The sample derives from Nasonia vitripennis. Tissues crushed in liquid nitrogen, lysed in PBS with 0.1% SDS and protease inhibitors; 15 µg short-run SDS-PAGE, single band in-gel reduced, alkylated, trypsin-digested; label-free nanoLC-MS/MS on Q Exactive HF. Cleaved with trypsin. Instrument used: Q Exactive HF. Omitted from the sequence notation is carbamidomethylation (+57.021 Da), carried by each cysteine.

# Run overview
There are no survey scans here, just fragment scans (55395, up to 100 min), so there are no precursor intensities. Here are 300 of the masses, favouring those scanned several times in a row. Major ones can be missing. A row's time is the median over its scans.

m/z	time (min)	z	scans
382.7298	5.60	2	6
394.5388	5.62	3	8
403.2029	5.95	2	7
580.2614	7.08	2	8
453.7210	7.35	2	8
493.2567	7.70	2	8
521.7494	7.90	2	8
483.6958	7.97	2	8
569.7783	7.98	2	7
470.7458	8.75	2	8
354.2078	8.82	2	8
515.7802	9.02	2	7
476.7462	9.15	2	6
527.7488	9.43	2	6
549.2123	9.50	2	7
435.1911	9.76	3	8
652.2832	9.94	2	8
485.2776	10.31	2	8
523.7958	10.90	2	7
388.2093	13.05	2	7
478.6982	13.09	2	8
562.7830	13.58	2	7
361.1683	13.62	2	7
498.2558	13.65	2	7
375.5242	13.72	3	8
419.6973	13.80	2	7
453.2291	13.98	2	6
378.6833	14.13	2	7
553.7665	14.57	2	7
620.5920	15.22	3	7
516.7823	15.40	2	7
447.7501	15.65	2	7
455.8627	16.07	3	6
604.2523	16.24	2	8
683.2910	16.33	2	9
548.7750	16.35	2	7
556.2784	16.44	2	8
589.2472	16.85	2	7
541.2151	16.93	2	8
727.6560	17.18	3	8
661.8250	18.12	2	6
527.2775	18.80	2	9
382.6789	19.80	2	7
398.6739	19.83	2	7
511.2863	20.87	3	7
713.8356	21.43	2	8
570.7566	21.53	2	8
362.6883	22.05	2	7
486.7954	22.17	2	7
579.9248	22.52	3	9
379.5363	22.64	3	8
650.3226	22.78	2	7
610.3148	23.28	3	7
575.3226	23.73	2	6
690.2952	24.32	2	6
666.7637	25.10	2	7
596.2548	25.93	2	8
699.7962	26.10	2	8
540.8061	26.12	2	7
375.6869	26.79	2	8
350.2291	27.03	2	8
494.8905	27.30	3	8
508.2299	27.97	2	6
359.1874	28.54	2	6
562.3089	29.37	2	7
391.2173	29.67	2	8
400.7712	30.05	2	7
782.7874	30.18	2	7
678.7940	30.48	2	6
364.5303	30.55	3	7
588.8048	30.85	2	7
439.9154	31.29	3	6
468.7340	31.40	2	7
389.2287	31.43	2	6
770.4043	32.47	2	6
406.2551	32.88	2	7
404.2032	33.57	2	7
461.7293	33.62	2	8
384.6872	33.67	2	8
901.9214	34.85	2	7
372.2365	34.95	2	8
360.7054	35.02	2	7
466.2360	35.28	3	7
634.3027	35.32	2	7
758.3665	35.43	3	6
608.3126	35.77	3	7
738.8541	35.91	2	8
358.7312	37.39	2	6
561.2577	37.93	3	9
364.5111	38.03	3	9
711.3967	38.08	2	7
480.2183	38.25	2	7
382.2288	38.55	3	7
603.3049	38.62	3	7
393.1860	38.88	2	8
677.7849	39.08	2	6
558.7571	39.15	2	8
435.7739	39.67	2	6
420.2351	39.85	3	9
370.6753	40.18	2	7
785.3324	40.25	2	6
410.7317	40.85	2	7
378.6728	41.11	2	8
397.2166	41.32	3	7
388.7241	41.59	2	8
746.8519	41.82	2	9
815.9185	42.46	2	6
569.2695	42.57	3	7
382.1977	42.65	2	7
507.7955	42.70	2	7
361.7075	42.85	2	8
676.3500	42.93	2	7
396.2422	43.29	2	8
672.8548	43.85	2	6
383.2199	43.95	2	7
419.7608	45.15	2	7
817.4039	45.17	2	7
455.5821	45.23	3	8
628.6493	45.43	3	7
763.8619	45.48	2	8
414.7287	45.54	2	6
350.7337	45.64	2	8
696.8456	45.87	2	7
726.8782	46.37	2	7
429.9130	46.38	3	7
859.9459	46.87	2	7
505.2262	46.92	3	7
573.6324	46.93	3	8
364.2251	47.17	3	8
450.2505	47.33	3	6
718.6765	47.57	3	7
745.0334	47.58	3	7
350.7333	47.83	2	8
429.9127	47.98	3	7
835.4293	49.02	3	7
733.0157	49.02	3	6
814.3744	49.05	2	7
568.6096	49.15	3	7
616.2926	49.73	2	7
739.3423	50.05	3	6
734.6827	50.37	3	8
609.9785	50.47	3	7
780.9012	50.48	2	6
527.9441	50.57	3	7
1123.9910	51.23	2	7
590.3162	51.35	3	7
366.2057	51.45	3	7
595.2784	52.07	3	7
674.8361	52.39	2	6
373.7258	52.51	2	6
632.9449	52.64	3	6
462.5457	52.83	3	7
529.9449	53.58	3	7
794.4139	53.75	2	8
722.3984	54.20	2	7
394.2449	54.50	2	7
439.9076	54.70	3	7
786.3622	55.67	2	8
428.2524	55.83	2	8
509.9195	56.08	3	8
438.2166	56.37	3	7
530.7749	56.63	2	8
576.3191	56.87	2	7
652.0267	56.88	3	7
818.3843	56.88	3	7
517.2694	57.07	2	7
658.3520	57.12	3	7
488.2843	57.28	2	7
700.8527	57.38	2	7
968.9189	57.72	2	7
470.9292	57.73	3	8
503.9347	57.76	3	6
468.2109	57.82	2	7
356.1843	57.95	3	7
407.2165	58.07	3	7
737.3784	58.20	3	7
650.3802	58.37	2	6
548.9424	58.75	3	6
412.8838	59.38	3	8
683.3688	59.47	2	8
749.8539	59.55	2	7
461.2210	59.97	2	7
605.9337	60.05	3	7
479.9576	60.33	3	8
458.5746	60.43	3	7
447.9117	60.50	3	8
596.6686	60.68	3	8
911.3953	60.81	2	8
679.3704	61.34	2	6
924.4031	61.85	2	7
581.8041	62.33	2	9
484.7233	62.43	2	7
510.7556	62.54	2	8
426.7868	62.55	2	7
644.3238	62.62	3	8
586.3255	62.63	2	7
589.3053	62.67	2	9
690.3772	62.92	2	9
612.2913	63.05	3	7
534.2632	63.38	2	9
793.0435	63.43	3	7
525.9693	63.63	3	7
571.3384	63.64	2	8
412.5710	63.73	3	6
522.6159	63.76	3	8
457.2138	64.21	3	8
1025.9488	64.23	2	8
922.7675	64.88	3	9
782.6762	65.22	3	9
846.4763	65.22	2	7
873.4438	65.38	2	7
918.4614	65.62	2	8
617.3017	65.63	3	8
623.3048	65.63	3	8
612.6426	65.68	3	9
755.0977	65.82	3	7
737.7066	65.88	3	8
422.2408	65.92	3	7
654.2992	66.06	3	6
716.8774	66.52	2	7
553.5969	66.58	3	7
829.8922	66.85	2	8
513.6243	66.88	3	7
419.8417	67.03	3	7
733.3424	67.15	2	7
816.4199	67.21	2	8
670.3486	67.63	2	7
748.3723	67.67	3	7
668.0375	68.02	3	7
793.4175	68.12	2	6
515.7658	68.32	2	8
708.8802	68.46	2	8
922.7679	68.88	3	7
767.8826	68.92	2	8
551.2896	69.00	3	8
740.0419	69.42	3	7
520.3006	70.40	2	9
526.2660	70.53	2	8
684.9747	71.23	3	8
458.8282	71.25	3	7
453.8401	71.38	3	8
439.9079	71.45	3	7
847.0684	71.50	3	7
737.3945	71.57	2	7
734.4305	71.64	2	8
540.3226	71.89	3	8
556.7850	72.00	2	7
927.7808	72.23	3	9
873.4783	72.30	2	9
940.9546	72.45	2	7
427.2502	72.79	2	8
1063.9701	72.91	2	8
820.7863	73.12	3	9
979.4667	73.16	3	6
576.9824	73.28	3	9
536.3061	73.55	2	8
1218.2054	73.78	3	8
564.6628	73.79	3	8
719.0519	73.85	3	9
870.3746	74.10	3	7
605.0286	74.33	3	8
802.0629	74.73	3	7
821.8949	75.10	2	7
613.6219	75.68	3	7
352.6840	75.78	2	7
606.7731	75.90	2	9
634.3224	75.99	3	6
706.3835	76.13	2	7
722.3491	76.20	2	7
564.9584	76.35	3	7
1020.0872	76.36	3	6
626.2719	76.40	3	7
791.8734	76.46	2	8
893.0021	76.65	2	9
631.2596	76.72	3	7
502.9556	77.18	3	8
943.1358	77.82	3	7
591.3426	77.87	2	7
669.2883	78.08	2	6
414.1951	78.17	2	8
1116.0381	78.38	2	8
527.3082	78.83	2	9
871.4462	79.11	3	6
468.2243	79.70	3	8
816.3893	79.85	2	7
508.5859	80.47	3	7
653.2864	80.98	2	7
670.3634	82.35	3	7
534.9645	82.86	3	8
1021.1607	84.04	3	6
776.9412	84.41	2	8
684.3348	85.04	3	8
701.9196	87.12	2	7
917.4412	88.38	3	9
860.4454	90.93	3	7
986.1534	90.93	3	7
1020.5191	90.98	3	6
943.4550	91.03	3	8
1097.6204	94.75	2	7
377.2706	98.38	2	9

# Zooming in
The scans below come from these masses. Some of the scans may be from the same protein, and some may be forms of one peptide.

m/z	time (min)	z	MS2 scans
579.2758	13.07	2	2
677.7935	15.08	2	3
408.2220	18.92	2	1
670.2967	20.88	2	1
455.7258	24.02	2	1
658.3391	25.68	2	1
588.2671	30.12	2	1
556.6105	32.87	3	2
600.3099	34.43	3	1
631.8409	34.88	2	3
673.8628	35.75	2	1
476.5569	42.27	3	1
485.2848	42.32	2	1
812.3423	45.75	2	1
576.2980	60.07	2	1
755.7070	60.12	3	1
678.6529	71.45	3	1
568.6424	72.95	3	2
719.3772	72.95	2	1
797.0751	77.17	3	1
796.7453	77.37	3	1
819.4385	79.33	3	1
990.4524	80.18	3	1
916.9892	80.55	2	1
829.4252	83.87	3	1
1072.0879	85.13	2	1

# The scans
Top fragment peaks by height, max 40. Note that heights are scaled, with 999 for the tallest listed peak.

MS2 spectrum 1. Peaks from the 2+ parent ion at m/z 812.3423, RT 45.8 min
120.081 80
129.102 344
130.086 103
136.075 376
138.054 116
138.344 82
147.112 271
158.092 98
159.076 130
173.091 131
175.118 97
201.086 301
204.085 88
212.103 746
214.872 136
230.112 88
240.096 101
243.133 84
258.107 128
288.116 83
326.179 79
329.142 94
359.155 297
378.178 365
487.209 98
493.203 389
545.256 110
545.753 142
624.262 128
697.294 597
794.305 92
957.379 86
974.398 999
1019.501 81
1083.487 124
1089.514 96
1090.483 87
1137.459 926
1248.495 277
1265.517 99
Likeliest peptide: ASAEQYYNGFDCAK, very high
From: GPR158/179 extracellular domain-containing protein (100118177, A0A7M7G419)
Ion assignments: 120.081 (imm. F); 129.102 (y1-H2O); 130.086 (y1-NH3); 136.075 (imm. Y); 147.112 (y1); 159.076 (b2); 173.091 (int(AE-CO)); 201.086 (int(AE)); 212.103 (b3-H2O); 230.112 (b3); 240.096 (int(EQ-H2O)); 258.107 (int(EQ)); 288.116 (int(SAE)); 329.142 (int(AEQ)); 359.155 (b4); 378.178 (y3); 487.209 (b5); 493.203 (y4); 624.262 (y10-H2O^2); 697.294 (y6); 794.305 (y7-NH3); 957.379 (y8-NH3); 974.398 (y8); 1137.459 (y9); 1248.495 (y10-NH3); 1265.517 (y10)

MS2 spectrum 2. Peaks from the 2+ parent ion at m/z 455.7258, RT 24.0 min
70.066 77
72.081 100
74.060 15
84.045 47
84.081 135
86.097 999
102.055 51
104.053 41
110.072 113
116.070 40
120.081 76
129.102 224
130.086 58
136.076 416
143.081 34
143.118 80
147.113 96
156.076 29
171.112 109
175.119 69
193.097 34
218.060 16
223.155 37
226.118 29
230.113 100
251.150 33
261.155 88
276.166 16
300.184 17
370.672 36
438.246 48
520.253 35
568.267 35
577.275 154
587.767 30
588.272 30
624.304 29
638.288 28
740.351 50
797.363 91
Likeliest peptide: LGYGCVNK, very high
From: Amine oxidase (A0A7M7G4R4)
Ion assignments: 72.081 (imm. V); 84.081 (imm. K-NH3); 86.097 (imm. L/I); 129.102 (y1-H2O); 130.086 (y1-NH3); 136.076 (imm. Y); 143.118 (a2); 147.113 (y1); 171.112 (b2); 218.060 (int(GC)); 261.155 (y2); 370.672 (y6^2); 520.253 (y4); 577.275 (y5); 797.363 (y7)

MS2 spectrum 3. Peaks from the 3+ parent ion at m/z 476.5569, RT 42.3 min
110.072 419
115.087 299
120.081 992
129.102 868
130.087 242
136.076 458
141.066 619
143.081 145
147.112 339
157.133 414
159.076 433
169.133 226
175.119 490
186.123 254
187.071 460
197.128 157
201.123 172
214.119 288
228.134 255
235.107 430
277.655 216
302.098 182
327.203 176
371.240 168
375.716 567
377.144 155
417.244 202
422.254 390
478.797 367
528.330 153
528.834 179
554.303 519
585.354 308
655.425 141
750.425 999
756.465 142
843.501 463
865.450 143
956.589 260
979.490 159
Likeliest peptide: ADDFNDPVHIER, very high
From: GPR158/179 extracellular domain-containing protein (100118177, A0A7M7G419)
Ion assignments: 110.072 (imm. H); 120.081 (imm. F); 159.076 (a2); 169.133 (int(PV-CO)); 175.119 (y1); 187.071 (b2); 197.128 (int(PV)); 277.655 (y4^2); 302.098 (b3); 375.716 (y6^2); 377.144 (int(DFN)); 417.244 (y3); 554.303 (y4); 750.425 (y6); 865.450 (y7); 979.490 (y8)
Likely also present: AAINVISTGVKPVR (3+, m/z 475.62): 143.081 (b2); 371.240 (y3); 655.425 (y6); 843.501 (y8); 956.589 (y9)

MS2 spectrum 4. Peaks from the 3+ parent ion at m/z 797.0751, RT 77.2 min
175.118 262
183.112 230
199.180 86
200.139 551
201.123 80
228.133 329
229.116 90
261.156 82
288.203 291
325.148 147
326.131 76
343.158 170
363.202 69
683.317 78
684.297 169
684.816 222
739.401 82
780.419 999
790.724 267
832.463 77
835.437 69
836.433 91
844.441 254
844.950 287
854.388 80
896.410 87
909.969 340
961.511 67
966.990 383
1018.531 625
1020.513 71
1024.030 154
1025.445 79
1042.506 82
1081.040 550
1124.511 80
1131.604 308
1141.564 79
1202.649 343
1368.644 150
Likeliest peptide: QVDLNMQPFSGIYRPPGAELR via the M+1 peak, high
From: Cytochrome c oxidase subunit 4 (100121926, A0A7M7TDT8)
Ion assignments: 175.118 (y1); 200.139 (a2); 201.123 (int(DL-CO)); 228.133 (b2); 229.116 (int(DL)); 288.203 (y2); 325.148 (b3-H2O); 326.131 (b3-NH3); 343.158 (b3); 683.317 (b6-H2O); 684.297 (b6-NH3); 739.401 (y7); 780.419 (y14^2); 790.724 (parent-H2O^3); 835.437 (y15-H2O^2); 844.441 (y15^2); 844.950 (y15^2+i); 909.969 (y16^2); 966.990 (y17^2); 1042.506 (b19-NH3^2); 1081.040 (y19^2)

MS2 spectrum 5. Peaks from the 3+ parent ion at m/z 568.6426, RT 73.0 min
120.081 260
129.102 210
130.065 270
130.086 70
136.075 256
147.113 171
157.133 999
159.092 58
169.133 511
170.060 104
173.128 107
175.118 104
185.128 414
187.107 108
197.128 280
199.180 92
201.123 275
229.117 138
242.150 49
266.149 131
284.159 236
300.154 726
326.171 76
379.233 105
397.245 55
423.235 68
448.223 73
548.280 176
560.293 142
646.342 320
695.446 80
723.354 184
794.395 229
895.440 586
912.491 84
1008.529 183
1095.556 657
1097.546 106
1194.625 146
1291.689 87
Likeliest peptide: AIDLPVSITAYHTFR, very high
From: Amine oxidase (A0A7M7G4R4)
Ion assignments: 120.081 (imm. F); 136.075 (imm. Y); 157.133 (a2); 169.133 (int(PV-CO)); 173.128 (int(SI-CO)); 175.118 (y1); 185.128 (b2); 187.107 (int(VS)); 197.128 (int(PV)); 201.123 (int(SI)); 229.117 (int(ID)); 266.149 (int(PVS-H2O)); 284.159 (int(PVS)); 300.154 (b3); 326.171 (int(DLP)); 397.245 (int(LPVS)); 423.235 (y3); 448.223 (y7^2); 548.280 (y9^2); 560.293 (y4); 646.342 (y11^2); 723.354 (y5); 794.395 (y6); 895.440 (y7); 1008.529 (y8); 1095.556 (y9); 1194.625 (y10)

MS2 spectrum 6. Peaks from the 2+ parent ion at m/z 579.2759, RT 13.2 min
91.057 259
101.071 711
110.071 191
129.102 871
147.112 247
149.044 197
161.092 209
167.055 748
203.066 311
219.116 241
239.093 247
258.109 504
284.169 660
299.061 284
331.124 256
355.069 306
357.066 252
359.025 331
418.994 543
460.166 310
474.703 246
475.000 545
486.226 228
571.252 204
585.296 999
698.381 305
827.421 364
Likeliest peptide: SDQEIVSDHK, very high
From: Uncharacterized protein (A0A7M7H8N4)
Ion assignments: 101.071 (imm. Q); 110.071 (imm. H); 129.102 (y1-H2O); 147.112 (y1); 203.066 (b2); 284.169 (y2); 331.124 (b3); 460.166 (b4); 486.226 (y4); 585.296 (y5); 698.381 (y6); 827.421 (y7)

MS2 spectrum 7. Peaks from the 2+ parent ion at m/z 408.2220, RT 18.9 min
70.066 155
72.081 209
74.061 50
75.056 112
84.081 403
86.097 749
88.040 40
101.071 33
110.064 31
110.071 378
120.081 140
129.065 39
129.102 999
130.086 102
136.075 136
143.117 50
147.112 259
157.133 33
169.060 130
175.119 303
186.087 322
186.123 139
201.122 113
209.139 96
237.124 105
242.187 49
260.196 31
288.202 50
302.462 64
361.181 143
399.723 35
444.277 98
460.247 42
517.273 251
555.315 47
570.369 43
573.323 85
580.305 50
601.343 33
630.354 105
Likeliest peptide: GQLGVGER, very high
From: Polypeptide N-acetylgalactosaminyltransferase (100118765, A0A7M7G3H9)
Ion assignments: 72.081 (imm. V); 86.097 (imm. L/I); 101.071 (imm. Q); 169.060 (b2-NH3); 175.119 (y1); 186.087 (b2); 361.181 (y3); 460.247 (y4); 517.273 (y5); 630.354 (y6)

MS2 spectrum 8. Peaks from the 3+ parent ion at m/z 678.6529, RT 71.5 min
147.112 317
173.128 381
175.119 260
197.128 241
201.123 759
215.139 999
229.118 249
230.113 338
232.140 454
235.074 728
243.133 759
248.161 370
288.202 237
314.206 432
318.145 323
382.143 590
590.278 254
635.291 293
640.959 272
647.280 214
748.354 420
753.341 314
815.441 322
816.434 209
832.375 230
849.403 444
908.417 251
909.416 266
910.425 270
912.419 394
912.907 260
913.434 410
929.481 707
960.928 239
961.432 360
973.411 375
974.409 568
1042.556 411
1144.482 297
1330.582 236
Likeliest peptide: LPGDIAHSVDEFYENEAK, high
From: GPR158/179 extracellular domain-containing protein (100118177, A0A7M7G419)
Ion assignments: 147.112 (y1); 201.123 (y2-NH3); 590.278 (y5); 640.959 (y17^3); 753.341 (y6); 912.419 (y16^2); 960.928 (y17^2); 961.432 (y17^2+i); 1144.482 (y9); 1330.582 (y11)

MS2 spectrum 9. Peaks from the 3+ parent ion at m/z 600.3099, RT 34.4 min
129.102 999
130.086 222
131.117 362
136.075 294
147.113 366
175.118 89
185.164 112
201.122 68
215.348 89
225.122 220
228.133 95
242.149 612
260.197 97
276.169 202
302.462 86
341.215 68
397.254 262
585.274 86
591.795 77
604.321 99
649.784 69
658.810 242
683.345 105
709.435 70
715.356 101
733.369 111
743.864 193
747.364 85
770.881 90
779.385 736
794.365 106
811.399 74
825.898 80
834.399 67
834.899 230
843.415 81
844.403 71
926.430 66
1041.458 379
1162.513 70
Likeliest peptide: IQAGLFKDDQGNDHLK, very high
From: Uncharacterized protein (100123404, A0A7M7G8C6)
Ion assignments: 129.102 (y1-H2O); 130.086 (y1-NH3); 147.113 (y1); 225.122 (b2-NH3); 242.149 (b2); 260.197 (y2); 276.169 (int(FK)); 397.254 (y3); 585.274 (y10^2); 658.810 (y11^2); 683.345 (y6); 715.356 (y12^2); 743.864 (y13^2); 770.881 (y14-NH3^2); 779.385 (y14^2); 811.399 (y7); 834.399 (y15-H2O^2); 834.899 (y15-NH3^2); 843.415 (y15^2); 926.430 (y8); 1041.458 (y9)

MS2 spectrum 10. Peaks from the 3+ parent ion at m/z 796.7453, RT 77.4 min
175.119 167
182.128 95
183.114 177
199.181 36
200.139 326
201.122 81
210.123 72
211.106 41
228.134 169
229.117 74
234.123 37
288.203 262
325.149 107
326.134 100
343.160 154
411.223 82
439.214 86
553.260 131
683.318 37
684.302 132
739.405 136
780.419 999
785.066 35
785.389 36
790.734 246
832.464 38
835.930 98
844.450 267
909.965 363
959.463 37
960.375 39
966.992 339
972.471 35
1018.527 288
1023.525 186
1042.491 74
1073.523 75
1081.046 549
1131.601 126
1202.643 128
Likeliest peptide: QVDLNMQPFSGIYRPPGAELR, very high
From: Cytochrome c oxidase subunit 4 (100121926, A0A7M7TDT8)
Ion assignments: 175.119 (y1); 200.139 (a2); 201.122 (int(DL-CO)); 210.123 (b2-H2O); 211.106 (b2-NH3); 228.134 (b2); 229.117 (int(DL)); 288.203 (y2); 325.149 (b3-H2O); 326.134 (b3-NH3); 343.160 (b3); 439.214 (b4-NH3); 553.260 (b5-NH3); 683.318 (b6-H2O); 684.302 (b6-NH3); 739.405 (y7); 780.419 (y14^2); 790.734 (parent-H2O^3); 835.930 (y15-NH3^2); 844.450 (y15^2); 909.965 (y16^2); 966.992 (y17^2); 1023.525 (y18^2); 1042.491 (b19-NH3^2); 1081.046 (y19^2)

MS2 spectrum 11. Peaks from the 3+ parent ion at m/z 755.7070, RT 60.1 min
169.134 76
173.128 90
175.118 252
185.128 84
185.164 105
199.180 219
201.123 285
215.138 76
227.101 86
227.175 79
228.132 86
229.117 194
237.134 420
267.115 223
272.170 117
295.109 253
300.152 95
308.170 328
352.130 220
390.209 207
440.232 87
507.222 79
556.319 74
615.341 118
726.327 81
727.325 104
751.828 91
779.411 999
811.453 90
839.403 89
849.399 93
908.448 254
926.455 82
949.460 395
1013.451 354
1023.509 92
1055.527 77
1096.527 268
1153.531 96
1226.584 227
Likeliest peptide: VHAPEFTSGLGNFEPEIQHR, very high
From: Polypeptide N-acetylgalactosaminyltransferase (100118765, A0A7M7G3H9)
Ion assignments: 175.118 (y1); 227.101 (int(PE)); 228.132 (int(GLG)); 237.134 (b2); 308.170 (b3); 390.209 (y6^2); 440.232 (y3); 779.411 (y6); 908.448 (y7); 926.455 (b9); 1055.527 (y8); 1096.527 (b11); 1226.584 (y10)

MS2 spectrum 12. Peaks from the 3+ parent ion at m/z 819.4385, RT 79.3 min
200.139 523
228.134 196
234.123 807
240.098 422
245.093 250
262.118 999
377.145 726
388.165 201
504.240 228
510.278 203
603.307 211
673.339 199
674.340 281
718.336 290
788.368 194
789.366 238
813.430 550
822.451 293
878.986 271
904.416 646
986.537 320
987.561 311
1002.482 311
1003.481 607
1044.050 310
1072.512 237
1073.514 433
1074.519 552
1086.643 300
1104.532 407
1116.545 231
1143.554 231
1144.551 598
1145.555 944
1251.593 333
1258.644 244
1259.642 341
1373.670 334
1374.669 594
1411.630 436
Likeliest peptide: QQLDSQLNENTVVKEELDLLK, high
From: Probable prefoldin subunit 6 (100118518, K7JB93)
Ion assignments: 240.098 (b2-NH3); 813.430 (parent-H2O^3); 822.451 (y14^2); 878.986 (y15^2); 986.537 (y17^2); 987.561 (y8); 1044.050 (y18^2); 1086.643 (y9)

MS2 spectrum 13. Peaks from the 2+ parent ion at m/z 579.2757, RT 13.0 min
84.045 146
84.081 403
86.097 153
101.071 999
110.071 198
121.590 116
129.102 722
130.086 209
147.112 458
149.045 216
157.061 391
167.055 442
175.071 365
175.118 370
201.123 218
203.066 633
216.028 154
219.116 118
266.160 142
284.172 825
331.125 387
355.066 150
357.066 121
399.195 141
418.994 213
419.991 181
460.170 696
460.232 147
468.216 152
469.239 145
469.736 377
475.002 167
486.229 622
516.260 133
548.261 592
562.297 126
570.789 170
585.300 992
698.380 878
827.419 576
Same precursor as scan 6 and at about the same time. Recurring here: scan 6's b3, b4, y1, y2, y4, y5, y6 and y7.
Likeliest peptide: SDQEIVSDHK, very high
From: Uncharacterized protein (A0A7M7H8N4)
Ion assignments: 84.045 (imm. E-H2O); 84.081 (imm. K-NH3); 86.097 (imm. L/I); 101.071 (imm. Q); 110.071 (imm. H); 129.102 (y1-H2O); 130.086 (y1-NH3); 147.112 (y1); 175.071 (a2); 203.066 (b2); 266.160 (y2-H2O); 284.172 (y2); 331.125 (b3); 399.195 (y3); 460.170 (b4); 468.216 (y4-H2O); 469.239 (y8-H2O^2); 469.736 (y8-NH3^2); 486.229 (y4); 585.300 (y5); 698.380 (y6); 827.419 (y7)

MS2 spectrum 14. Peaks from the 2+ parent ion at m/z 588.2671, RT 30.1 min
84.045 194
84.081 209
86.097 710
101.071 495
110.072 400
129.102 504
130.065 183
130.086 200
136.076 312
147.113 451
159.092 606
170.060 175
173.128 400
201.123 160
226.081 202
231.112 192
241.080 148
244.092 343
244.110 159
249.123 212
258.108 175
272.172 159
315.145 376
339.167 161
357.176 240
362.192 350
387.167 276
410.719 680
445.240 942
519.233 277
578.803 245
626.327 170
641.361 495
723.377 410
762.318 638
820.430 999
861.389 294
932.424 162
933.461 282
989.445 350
Likeliest peptide: WGAVNESCPR, very high
From: Amine oxidase (A0A7M7G4R4)
Ion assignments: 84.045 (imm. E-H2O); 159.092 (imm. W); 244.110 (b2); 272.172 (y2); 315.145 (b3); 519.233 (y4); 762.318 (y6); 861.389 (y7); 932.424 (y8); 989.445 (y9)
Likely also present: QDLPPPDAAPR (2+, m/z 588.80): 244.092 (b2); 357.176 (b3); 626.327 (y6); 723.377 (y7); 820.430 (y8)

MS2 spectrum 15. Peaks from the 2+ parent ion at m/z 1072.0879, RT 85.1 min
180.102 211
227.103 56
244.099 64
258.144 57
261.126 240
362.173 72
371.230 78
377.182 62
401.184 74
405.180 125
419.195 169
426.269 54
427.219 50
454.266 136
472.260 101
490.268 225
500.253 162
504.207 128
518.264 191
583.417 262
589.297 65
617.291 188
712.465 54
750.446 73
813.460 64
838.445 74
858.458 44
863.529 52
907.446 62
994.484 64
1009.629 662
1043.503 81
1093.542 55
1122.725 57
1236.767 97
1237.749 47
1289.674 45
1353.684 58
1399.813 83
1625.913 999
Likeliest peptide: LM[+15.9949]TGVPEYNIPSLEPLLLK, very high
From: Uncharacterized protein (100123404, A0A7M7G8C6)
Ion assignments: 227.103 (int(PE)); 258.144 (int(TGV)); 261.126 (b2); 362.173 (b3); 401.184 (b4-H2O); 405.180 (int(M[+15.9949]TGV)); 419.195 (b4); 427.219 (int(PSLE)); 454.266 (b5-CH4SO); 490.268 (a5); 500.253 (b5-H2O); 504.207 (int(PEYN)); 518.264 (b5); 583.417 (y5); 617.291 (int(PEYNI)); 712.465 (y6); 813.460 (y14^2); 1009.629 (y9); 1399.813 (y12); 1625.913 (y14)

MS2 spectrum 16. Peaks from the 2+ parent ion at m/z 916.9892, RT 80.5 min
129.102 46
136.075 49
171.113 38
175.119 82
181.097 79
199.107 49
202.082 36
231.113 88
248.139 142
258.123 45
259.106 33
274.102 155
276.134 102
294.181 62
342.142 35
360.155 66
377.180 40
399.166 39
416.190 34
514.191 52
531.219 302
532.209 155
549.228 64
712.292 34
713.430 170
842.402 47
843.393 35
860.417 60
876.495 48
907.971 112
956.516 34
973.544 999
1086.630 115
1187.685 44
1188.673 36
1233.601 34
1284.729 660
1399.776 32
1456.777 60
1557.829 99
Likeliest peptide: QFTGDPTLPYPTNLLR, high
From: Amine oxidase (A0A7M7G4R4)
Ion assignments: 136.075 (imm. Y); 171.113 (int(PT-CO)); 175.119 (y1); 181.097 (int(PT-H2O)); 199.107 (int(PT)); 248.139 (a2); 258.123 (b2-H2O); 259.106 (b2-NH3); 274.102 (int(TGD)); 276.134 (b2); 360.155 (b3-NH3); 377.180 (b3); 416.190 (b4-H2O); 531.219 (b5-H2O); 532.209 (b5-NH3); 549.228 (b5); 713.430 (y6); 842.402 (b8-H2O); 843.393 (b8-NH3); 860.417 (b8); 876.495 (y7); 907.971 (parent-H2O^2); 956.516 (y8-NH3); 973.544 (y8); 1086.630 (y9); 1187.685 (y10); 1284.729 (y11); 1456.777 (y13); 1557.829 (y14)

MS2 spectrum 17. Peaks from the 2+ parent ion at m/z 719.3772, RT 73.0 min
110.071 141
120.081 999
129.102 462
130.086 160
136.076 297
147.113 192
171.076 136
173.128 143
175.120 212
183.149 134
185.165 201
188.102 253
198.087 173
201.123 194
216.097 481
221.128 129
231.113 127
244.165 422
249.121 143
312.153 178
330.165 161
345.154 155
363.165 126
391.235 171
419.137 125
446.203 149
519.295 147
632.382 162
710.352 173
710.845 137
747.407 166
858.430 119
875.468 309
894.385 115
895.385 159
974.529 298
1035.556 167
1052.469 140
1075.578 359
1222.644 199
Likeliest peptide: NTFTVQDLGAFPK, high
From: GPR158/179 extracellular domain-containing protein (100118177, A0A7M7G419)
Ion assignments: 120.081 (imm. F); 129.102 (y1-H2O); 130.086 (y1-NH3); 147.113 (y1); 173.128 (int(TV-CO)); 188.102 (a2); 198.087 (b2-H2O); 201.123 (int(TV)); 216.097 (b2); 221.128 (int(TF-CO)); 231.113 (int(TF-H2O)); 244.165 (y2); 249.121 (int(TF)); 345.154 (b3-H2O); 363.165 (b3); 391.235 (y3); 446.203 (b4-H2O); 519.295 (y5); 632.382 (y6); 747.407 (y7); 858.430 (y8-NH3); 875.468 (y8); 974.529 (y9); 1075.578 (y10); 1222.644 (y11)

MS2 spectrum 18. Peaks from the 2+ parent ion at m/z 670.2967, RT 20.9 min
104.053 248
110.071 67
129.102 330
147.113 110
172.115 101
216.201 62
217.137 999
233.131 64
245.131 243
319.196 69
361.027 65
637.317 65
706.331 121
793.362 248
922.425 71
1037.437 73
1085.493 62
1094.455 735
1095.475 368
Likeliest peptide: MLGDESGNSEATK via the M+1 peak, very high
From: Uncharacterized protein (A0A7M7H8N4)
Ion assignments: 104.053 (imm. M); 129.102 (y1-H2O); 147.113 (y1); 217.137 (a2); 245.131 (b2); 319.196 (y3); 706.331 (y7); 793.362 (y8); 922.425 (y9); 1037.437 (y10); 1094.455 (y11)

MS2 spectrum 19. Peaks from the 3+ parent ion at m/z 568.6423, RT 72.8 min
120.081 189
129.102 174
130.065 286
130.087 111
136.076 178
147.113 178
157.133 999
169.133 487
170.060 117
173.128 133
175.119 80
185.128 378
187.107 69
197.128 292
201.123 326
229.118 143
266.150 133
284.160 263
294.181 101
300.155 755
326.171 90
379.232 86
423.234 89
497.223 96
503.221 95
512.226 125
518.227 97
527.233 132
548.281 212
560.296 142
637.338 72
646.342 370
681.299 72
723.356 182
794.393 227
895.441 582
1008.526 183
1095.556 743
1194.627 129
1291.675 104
The same precursor as scan 5 and at about the same time. The peaks in common include scan 5's y5, y6, y7, y8, y9, y9^2, y10 and y11^2.
Likeliest peptide: AIDLPVSITAYHTFR, very high
From: Amine oxidase (A0A7M7G4R4)
Ion assignments: 120.081 (imm. F); 136.076 (imm. Y); 157.133 (a2); 169.133 (int(PV-CO)); 173.128 (int(SI-CO)); 175.119 (y1); 185.128 (b2); 187.107 (int(VS)); 197.128 (int(PV)); 201.123 (int(SI)); 229.118 (int(ID)); 266.150 (int(PVS-H2O)); 284.160 (int(PVS)); 300.155 (b3); 326.171 (int(DLP)); 423.234 (y3); 548.281 (y9^2); 560.296 (y4); 637.338 (y11-H2O^2); 646.342 (y11^2); 723.356 (y5); 794.393 (y6); 895.441 (y7); 1008.526 (y8); 1095.556 (y9); 1194.627 (y10); 1291.675 (y11)

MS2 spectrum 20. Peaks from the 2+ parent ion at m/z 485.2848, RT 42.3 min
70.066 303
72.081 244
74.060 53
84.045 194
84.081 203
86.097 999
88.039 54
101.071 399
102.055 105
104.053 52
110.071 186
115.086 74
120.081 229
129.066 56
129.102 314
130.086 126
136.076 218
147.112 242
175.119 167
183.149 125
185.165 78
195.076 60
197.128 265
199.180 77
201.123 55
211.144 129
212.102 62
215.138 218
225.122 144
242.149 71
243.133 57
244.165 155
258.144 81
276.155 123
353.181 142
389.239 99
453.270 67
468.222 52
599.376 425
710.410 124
Likeliest peptide: ELQPLIEK, very high
From: Uncharacterized protein (100123404, A0A7M7G8C6)
Ion assignments: 70.066 (imm. P); 84.045 (imm. E-H2O); 84.081 (imm. K-NH3); 86.097 (imm. L/I); 101.071 (imm. Q); 102.055 (a1); 129.102 (y1-H2O); 130.086 (y1-NH3); 147.112 (y1); 183.149 (int(PL-CO)); 211.144 (int(PL)); 215.138 (a2); 225.122 (b2-H2O); 242.149 (int(LQ)); 243.133 (b2); 258.144 (y2-H2O); 276.155 (y2); 353.181 (b3-H2O); 389.239 (y3); 453.270 (int(PLIE)); 599.376 (y5); 710.410 (y6-NH3)

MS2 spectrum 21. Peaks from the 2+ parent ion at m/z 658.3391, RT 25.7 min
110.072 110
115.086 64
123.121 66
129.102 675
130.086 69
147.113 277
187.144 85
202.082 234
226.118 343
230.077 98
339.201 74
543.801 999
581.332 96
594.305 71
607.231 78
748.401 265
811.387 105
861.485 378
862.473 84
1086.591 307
Likeliest peptide: NDPQIEACIKK, high
From: Uncharacterized protein (100123404, A0A7M7G8C6)
Ion assignments: 129.102 (y1-H2O); 130.086 (y1-NH3); 147.113 (y1); 202.082 (a2); 226.118 (int(PQ)); 230.077 (b2); 339.201 (int(PQI)); 543.801 (y9^2); 748.401 (y6); 861.485 (y7); 1086.591 (y9)

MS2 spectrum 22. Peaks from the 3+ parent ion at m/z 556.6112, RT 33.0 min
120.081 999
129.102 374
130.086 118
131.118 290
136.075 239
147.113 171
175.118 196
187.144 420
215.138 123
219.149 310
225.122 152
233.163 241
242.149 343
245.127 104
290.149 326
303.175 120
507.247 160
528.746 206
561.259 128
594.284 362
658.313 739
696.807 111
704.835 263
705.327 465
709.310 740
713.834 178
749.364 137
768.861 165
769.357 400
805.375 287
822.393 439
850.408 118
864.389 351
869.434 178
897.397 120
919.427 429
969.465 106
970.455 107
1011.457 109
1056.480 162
Likeliest peptide: IQQELHNFPEEQR, very high
From: Amine oxidase (A0A7M7G4R4)
Ion assignments: 120.081 (imm. F); 175.118 (y1); 225.122 (b2-NH3); 242.149 (b2); 245.127 (int(FP)); 303.175 (y2); 528.746 (y8^2); 561.259 (y4); 658.313 (y5); 704.835 (y11-H2O^2); 705.327 (y11-NH3^2); 713.834 (y11^2); 768.861 (y12-H2O^2); 769.357 (y12-NH3^2); 805.375 (y6); 919.427 (y7); 1056.480 (y8)

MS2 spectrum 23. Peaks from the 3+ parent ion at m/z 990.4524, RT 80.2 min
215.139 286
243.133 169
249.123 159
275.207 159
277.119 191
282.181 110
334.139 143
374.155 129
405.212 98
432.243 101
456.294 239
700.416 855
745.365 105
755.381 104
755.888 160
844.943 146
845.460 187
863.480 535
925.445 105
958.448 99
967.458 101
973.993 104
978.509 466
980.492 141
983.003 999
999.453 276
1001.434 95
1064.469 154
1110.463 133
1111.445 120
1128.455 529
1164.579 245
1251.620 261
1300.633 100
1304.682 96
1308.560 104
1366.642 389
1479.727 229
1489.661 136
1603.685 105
Likeliest peptide: EIVCHGM[+15.9949]NGNPTYIDSWDYPFPAIR via the M+1 peak, high
From: Cytochrome c oxidase subunit 4 (100121926, A0A7M7TDT8)
Ion assignments: 215.139 (a2); 243.133 (b2); 282.181 (int(PAI)); 432.243 (y7^2); 456.294 (y4); 700.416 (y6); 863.480 (y7); 978.509 (y8); 1128.455 (b10); 1164.579 (y9); 1251.620 (y10); 1308.560 (b12-H2O); 1366.642 (y11); 1479.727 (y12)

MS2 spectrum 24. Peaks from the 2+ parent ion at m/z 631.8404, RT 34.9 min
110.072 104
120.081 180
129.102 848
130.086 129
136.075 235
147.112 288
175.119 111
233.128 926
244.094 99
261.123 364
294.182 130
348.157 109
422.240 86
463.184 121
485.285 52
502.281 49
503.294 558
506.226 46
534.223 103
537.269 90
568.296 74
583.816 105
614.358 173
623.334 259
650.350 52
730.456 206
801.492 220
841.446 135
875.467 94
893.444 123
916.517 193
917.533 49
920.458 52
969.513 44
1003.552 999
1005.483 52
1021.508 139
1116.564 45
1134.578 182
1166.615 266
Likeliest peptide: KLQNEIDQFK, very high
From: Probable prefoldin subunit 6 (100118518, K7JB93)
Ion assignments: 120.081 (imm. F); 129.102 (y1-H2O); 130.086 (y1-NH3); 147.112 (y1); 294.182 (y2); 422.240 (y3); 537.269 (y4); 623.334 (parent-NH3^2); 650.350 (y5); 841.446 (b7); 893.444 (y7); 969.513 (b8); 1021.508 (y8); 1116.564 (b9); 1134.578 (y9)

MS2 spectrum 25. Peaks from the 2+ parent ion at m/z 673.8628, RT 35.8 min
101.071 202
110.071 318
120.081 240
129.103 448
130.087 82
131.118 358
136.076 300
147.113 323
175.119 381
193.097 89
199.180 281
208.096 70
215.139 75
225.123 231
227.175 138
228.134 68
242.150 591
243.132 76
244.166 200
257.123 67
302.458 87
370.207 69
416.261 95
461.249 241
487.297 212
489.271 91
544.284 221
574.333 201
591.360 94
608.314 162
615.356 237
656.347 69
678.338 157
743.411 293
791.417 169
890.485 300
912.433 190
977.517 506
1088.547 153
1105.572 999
Likeliest peptide: LQQSFQQAQIR, very high
From: Probable prefoldin subunit 6 (100118518, K7JB93)
Ion assignments: 101.071 (imm. Q); 120.081 (imm. F); 175.119 (y1); 225.123 (b2-NH3); 242.150 (b2); 257.123 (int(QQ)); 370.207 (b3); 416.261 (y3); 487.297 (y4); 544.284 (y9-H2O^2); 608.314 (y10-H2O^2); 615.356 (y5); 743.411 (y6); 890.485 (y7); 977.517 (y8); 1088.547 (y9-NH3); 1105.572 (y9)

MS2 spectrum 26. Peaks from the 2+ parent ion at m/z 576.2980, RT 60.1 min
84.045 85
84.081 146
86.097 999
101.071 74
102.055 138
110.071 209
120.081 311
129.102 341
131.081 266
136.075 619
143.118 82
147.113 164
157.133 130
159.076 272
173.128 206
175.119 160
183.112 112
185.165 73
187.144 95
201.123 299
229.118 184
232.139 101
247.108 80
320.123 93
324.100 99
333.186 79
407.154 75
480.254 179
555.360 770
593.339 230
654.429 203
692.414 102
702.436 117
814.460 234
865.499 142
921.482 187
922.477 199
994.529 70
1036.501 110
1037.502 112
Likeliest peptide: SSYCVPILGR, very high
From: GPR158/179 extracellular domain-containing protein (100118177, A0A7M7G419)
Ion assignments: 86.097 (imm. L/I); 136.075 (imm. Y); 175.119 (y1); 232.139 (y2); 320.123 (b3-H2O); 555.360 (y5); 654.429 (y6); 814.460 (y7)
Likely also present: LDGGDVLFTGR (2+, m/z 575.30): 229.118 (b2); 333.186 (y3); 480.254 (y4); 593.339 (y5); 921.482 (y9); 1036.501 (y10)

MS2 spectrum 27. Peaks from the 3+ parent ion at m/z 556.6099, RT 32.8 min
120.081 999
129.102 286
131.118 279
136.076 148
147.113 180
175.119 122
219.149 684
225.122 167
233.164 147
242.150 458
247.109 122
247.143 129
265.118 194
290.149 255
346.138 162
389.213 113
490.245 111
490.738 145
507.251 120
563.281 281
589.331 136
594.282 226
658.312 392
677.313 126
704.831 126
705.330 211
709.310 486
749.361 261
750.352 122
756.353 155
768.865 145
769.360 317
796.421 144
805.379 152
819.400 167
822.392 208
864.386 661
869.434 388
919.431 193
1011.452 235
The same precursor as scan 22 and at about the same time. Recurring here: scan 22's b2, y1, y5, y6 and y7.
Likeliest peptide: IQQELHNFPEEQR, high
From: Amine oxidase (A0A7M7G4R4)
Ion assignments: 120.081 (imm. F); 175.119 (y1); 225.122 (b2-NH3); 242.150 (b2); 658.312 (y5); 704.831 (y11-H2O^2); 705.330 (y11-NH3^2); 768.865 (y12-H2O^2); 769.360 (y12-NH3^2); 805.379 (y6); 919.431 (y7)
Likely also present: VFDCSLNQK (2+, m/z 555.77): 147.113 (y1); 247.143 (b2); 389.213 (y3); 589.331 (y5); 749.361 (y6); 864.386 (y7); 1011.452 (y8)

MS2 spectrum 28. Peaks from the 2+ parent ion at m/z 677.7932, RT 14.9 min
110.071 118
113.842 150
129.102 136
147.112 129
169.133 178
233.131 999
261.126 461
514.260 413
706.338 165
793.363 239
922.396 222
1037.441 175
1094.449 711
Likeliest peptide: M[+15.9949]LGDESGNSEATK, very high
From: Uncharacterized protein (A0A7M7H8N4)
Ion assignments: 129.102 (y1-H2O); 147.112 (y1); 233.131 (a2); 261.126 (b2); 706.338 (y7); 793.363 (y8); 922.396 (y9); 1037.441 (y10); 1094.449 (y11)

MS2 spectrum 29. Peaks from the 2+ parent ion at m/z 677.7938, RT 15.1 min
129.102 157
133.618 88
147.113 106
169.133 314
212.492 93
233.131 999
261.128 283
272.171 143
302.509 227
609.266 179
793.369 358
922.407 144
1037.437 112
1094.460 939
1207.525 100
The same precursor as scan 28 and at about the same time. Recurring here: that scan's b2, y1, y8, y9, y10 and y11.
Likeliest peptide: M[+15.9949]LGDESGNSEATK, very high
From: Uncharacterized protein (A0A7M7H8N4)
Ion assignments: 129.102 (y1-H2O); 147.113 (y1); 233.131 (a2); 261.128 (b2); 793.369 (y8); 922.407 (y9); 1037.437 (y10); 1094.460 (y11)

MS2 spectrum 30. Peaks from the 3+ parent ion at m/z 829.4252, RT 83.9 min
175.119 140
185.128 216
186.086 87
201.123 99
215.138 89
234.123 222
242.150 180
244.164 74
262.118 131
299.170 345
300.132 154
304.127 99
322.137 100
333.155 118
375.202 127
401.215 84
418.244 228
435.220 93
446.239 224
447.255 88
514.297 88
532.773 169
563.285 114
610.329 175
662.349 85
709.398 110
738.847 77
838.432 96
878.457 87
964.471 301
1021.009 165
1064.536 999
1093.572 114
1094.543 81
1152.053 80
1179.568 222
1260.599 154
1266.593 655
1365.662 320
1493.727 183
Likeliest peptide: LANFISSFLQVSDPEEVYSGKR, very high
From: GPR158/179 extracellular domain-containing protein (100118177, A0A7M7G419)
Ion assignments: 175.119 (y1); 185.128 (b2); 186.086 (int(AN)); 201.123 (int(IS)); 234.123 (int(NF-CO)); 242.150 (int(LQ)); 262.118 (int(NF)); 299.170 (b3); 304.127 (int(SSF-H2O)); 322.137 (int(SSF)); 333.155 (int(ANF)); 375.202 (int(NFI)); 418.244 (a4); 435.220 (int(FISS)); 446.239 (b4); 532.773 (y9^2); 610.329 (y5); 709.398 (y6); 738.847 (y13-NH3^2); 838.432 (y7); 964.471 (y17^2); 1021.009 (y18^2); 1064.536 (y9); 1094.543 (y19^2); 1179.568 (y10); 1266.593 (y11); 1365.662 (y12); 1493.727 (y13)

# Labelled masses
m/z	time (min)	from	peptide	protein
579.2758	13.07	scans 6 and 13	SDQEIVSDHK	Uncharacterized protein (A0A7M7H8N4)
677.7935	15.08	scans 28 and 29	M[+15.9949]LGDESGNSEATK	Uncharacterized protein (A0A7M7H8N4)
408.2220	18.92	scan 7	GQLGVGER	Polypeptide N-acetylgalactosaminyltransferase (A0A7M7G3H9)
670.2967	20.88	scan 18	MLGDESGNSEATK via the M+1 peak	Uncharacterized protein (A0A7M7H8N4)
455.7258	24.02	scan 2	LGYGCVNK	Amine oxidase (A0A7M7G4R4)
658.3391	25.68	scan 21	NDPQIEACIKK	Uncharacterized protein (A0A7M7G8C6)
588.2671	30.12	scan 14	WGAVNESCPR	Amine oxidase (A0A7M7G4R4)
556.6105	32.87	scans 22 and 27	IQQELHNFPEEQR	Amine oxidase (A0A7M7G4R4)
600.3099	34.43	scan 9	IQAGLFKDDQGNDHLK	Uncharacterized protein (A0A7M7G8C6)
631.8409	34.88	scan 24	KLQNEIDQFK	Probable prefoldin subunit 6 (K7JB93)
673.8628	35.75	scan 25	LQQSFQQAQIR	Probable prefoldin subunit 6 (K7JB93)
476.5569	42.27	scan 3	ADDFNDPVHIER	GPR158/179 extracellular domain-containing protein (A0A7M7G419)
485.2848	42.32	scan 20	ELQPLIEK	Uncharacterized protein (A0A7M7G8C6)
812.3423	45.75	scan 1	ASAEQYYNGFDCAK	GPR158/179 extracellular domain-containing protein (A0A7M7G419)
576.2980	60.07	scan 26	SSYCVPILGR	GPR158/179 extracellular domain-containing protein (A0A7M7G419)
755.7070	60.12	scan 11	VHAPEFTSGLGNFEPEIQHR	Polypeptide N-acetylgalactosaminyltransferase (A0A7M7G3H9)
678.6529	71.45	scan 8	LPGDIAHSVDEFYENEAK	GPR158/179 extracellular domain-containing protein (A0A7M7G419)
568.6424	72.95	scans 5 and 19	AIDLPVSITAYHTFR	Amine oxidase (A0A7M7G4R4)
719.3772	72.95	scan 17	NTFTVQDLGAFPK	GPR158/179 extracellular domain-containing protein (A0A7M7G419)
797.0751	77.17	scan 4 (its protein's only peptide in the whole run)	QVDLNMQPFSGIYRPPGAELR via the M+1 peak	Cytochrome c oxidase subunit 4 (A0A7M7TDT8) (rests on one peptide)
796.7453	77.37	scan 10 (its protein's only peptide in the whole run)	QVDLNMQPFSGIYRPPGAELR	Cytochrome c oxidase subunit 4 (A0A7M7TDT8) (rests on one peptide)
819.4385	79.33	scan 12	QQLDSQLNENTVVKEELDLLK	Probable prefoldin subunit 6 (K7JB93)
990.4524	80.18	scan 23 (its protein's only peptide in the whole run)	EIVCHGM[+15.9949]NGNPTYIDSWDYPFPAIR via the M+1 peak	Cytochrome c oxidase subunit 4 (A0A7M7TDT8) (rests on one peptide)
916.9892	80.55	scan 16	QFTGDPTLPYPTNLLR	Amine oxidase (A0A7M7G4R4)
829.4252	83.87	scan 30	LANFISSFLQVSDPEEVYSGKR	GPR158/179 extracellular domain-containing protein (A0A7M7G419)
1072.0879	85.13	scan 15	LM[+15.9949]TGVPEYNIPSLEPLLLK	Uncharacterized protein (A0A7M7G8C6)

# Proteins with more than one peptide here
- Scans 1, 3, 8, 17, 26 and 30: 6 peptides of GPR158/179 extracellular domain-containing protein (100118177, A0A7M7G419). These scans cover residues 187-198, 203-215, 402-415, 486-503, 508-529 and 731-740 of its 819 residues.
- Scans 2, 5, 14, 16, 19, 22 and 27: 5 peptides of Amine oxidase (A0A7M7G4R4). These scans cover residues 158-172, 201-213, 287-296, 344-351 and 430-445 of its 541 residues.
- Scans 4, 10 and 23: 2 peptides of Cytochrome c oxidase subunit 4 (100121926, A0A7M7TDT8). These scans cover residues 51-75 and 169-189 of its 207 residues.
- Scans 6, 13, 18, 28 and 29: 2 peptides of Uncharacterized protein (A0A7M7H8N4). These scans cover residues 80-92 and 109-118 of its 258 residues.
- Scans 7 and 11: 2 peptides of Polypeptide N-acetylgalactosaminyltransferase (100118765, A0A7M7G3H9). These scans cover residues 54-73 and 503-510 of its 583 residues.
- Scans 9, 15, 20 and 21: 4 peptides of Uncharacterized protein (100123404, A0A7M7G8C6). These scans cover residues 33-43, 52-70, 155-170 and 215-222 of its 248 residues.
- Scans 12, 24 and 25: 3 peptides of Probable prefoldin subunit 6 (100118518, K7JB93). These scans cover residues 8-17, 31-51 and 111-121 of its 126 residues.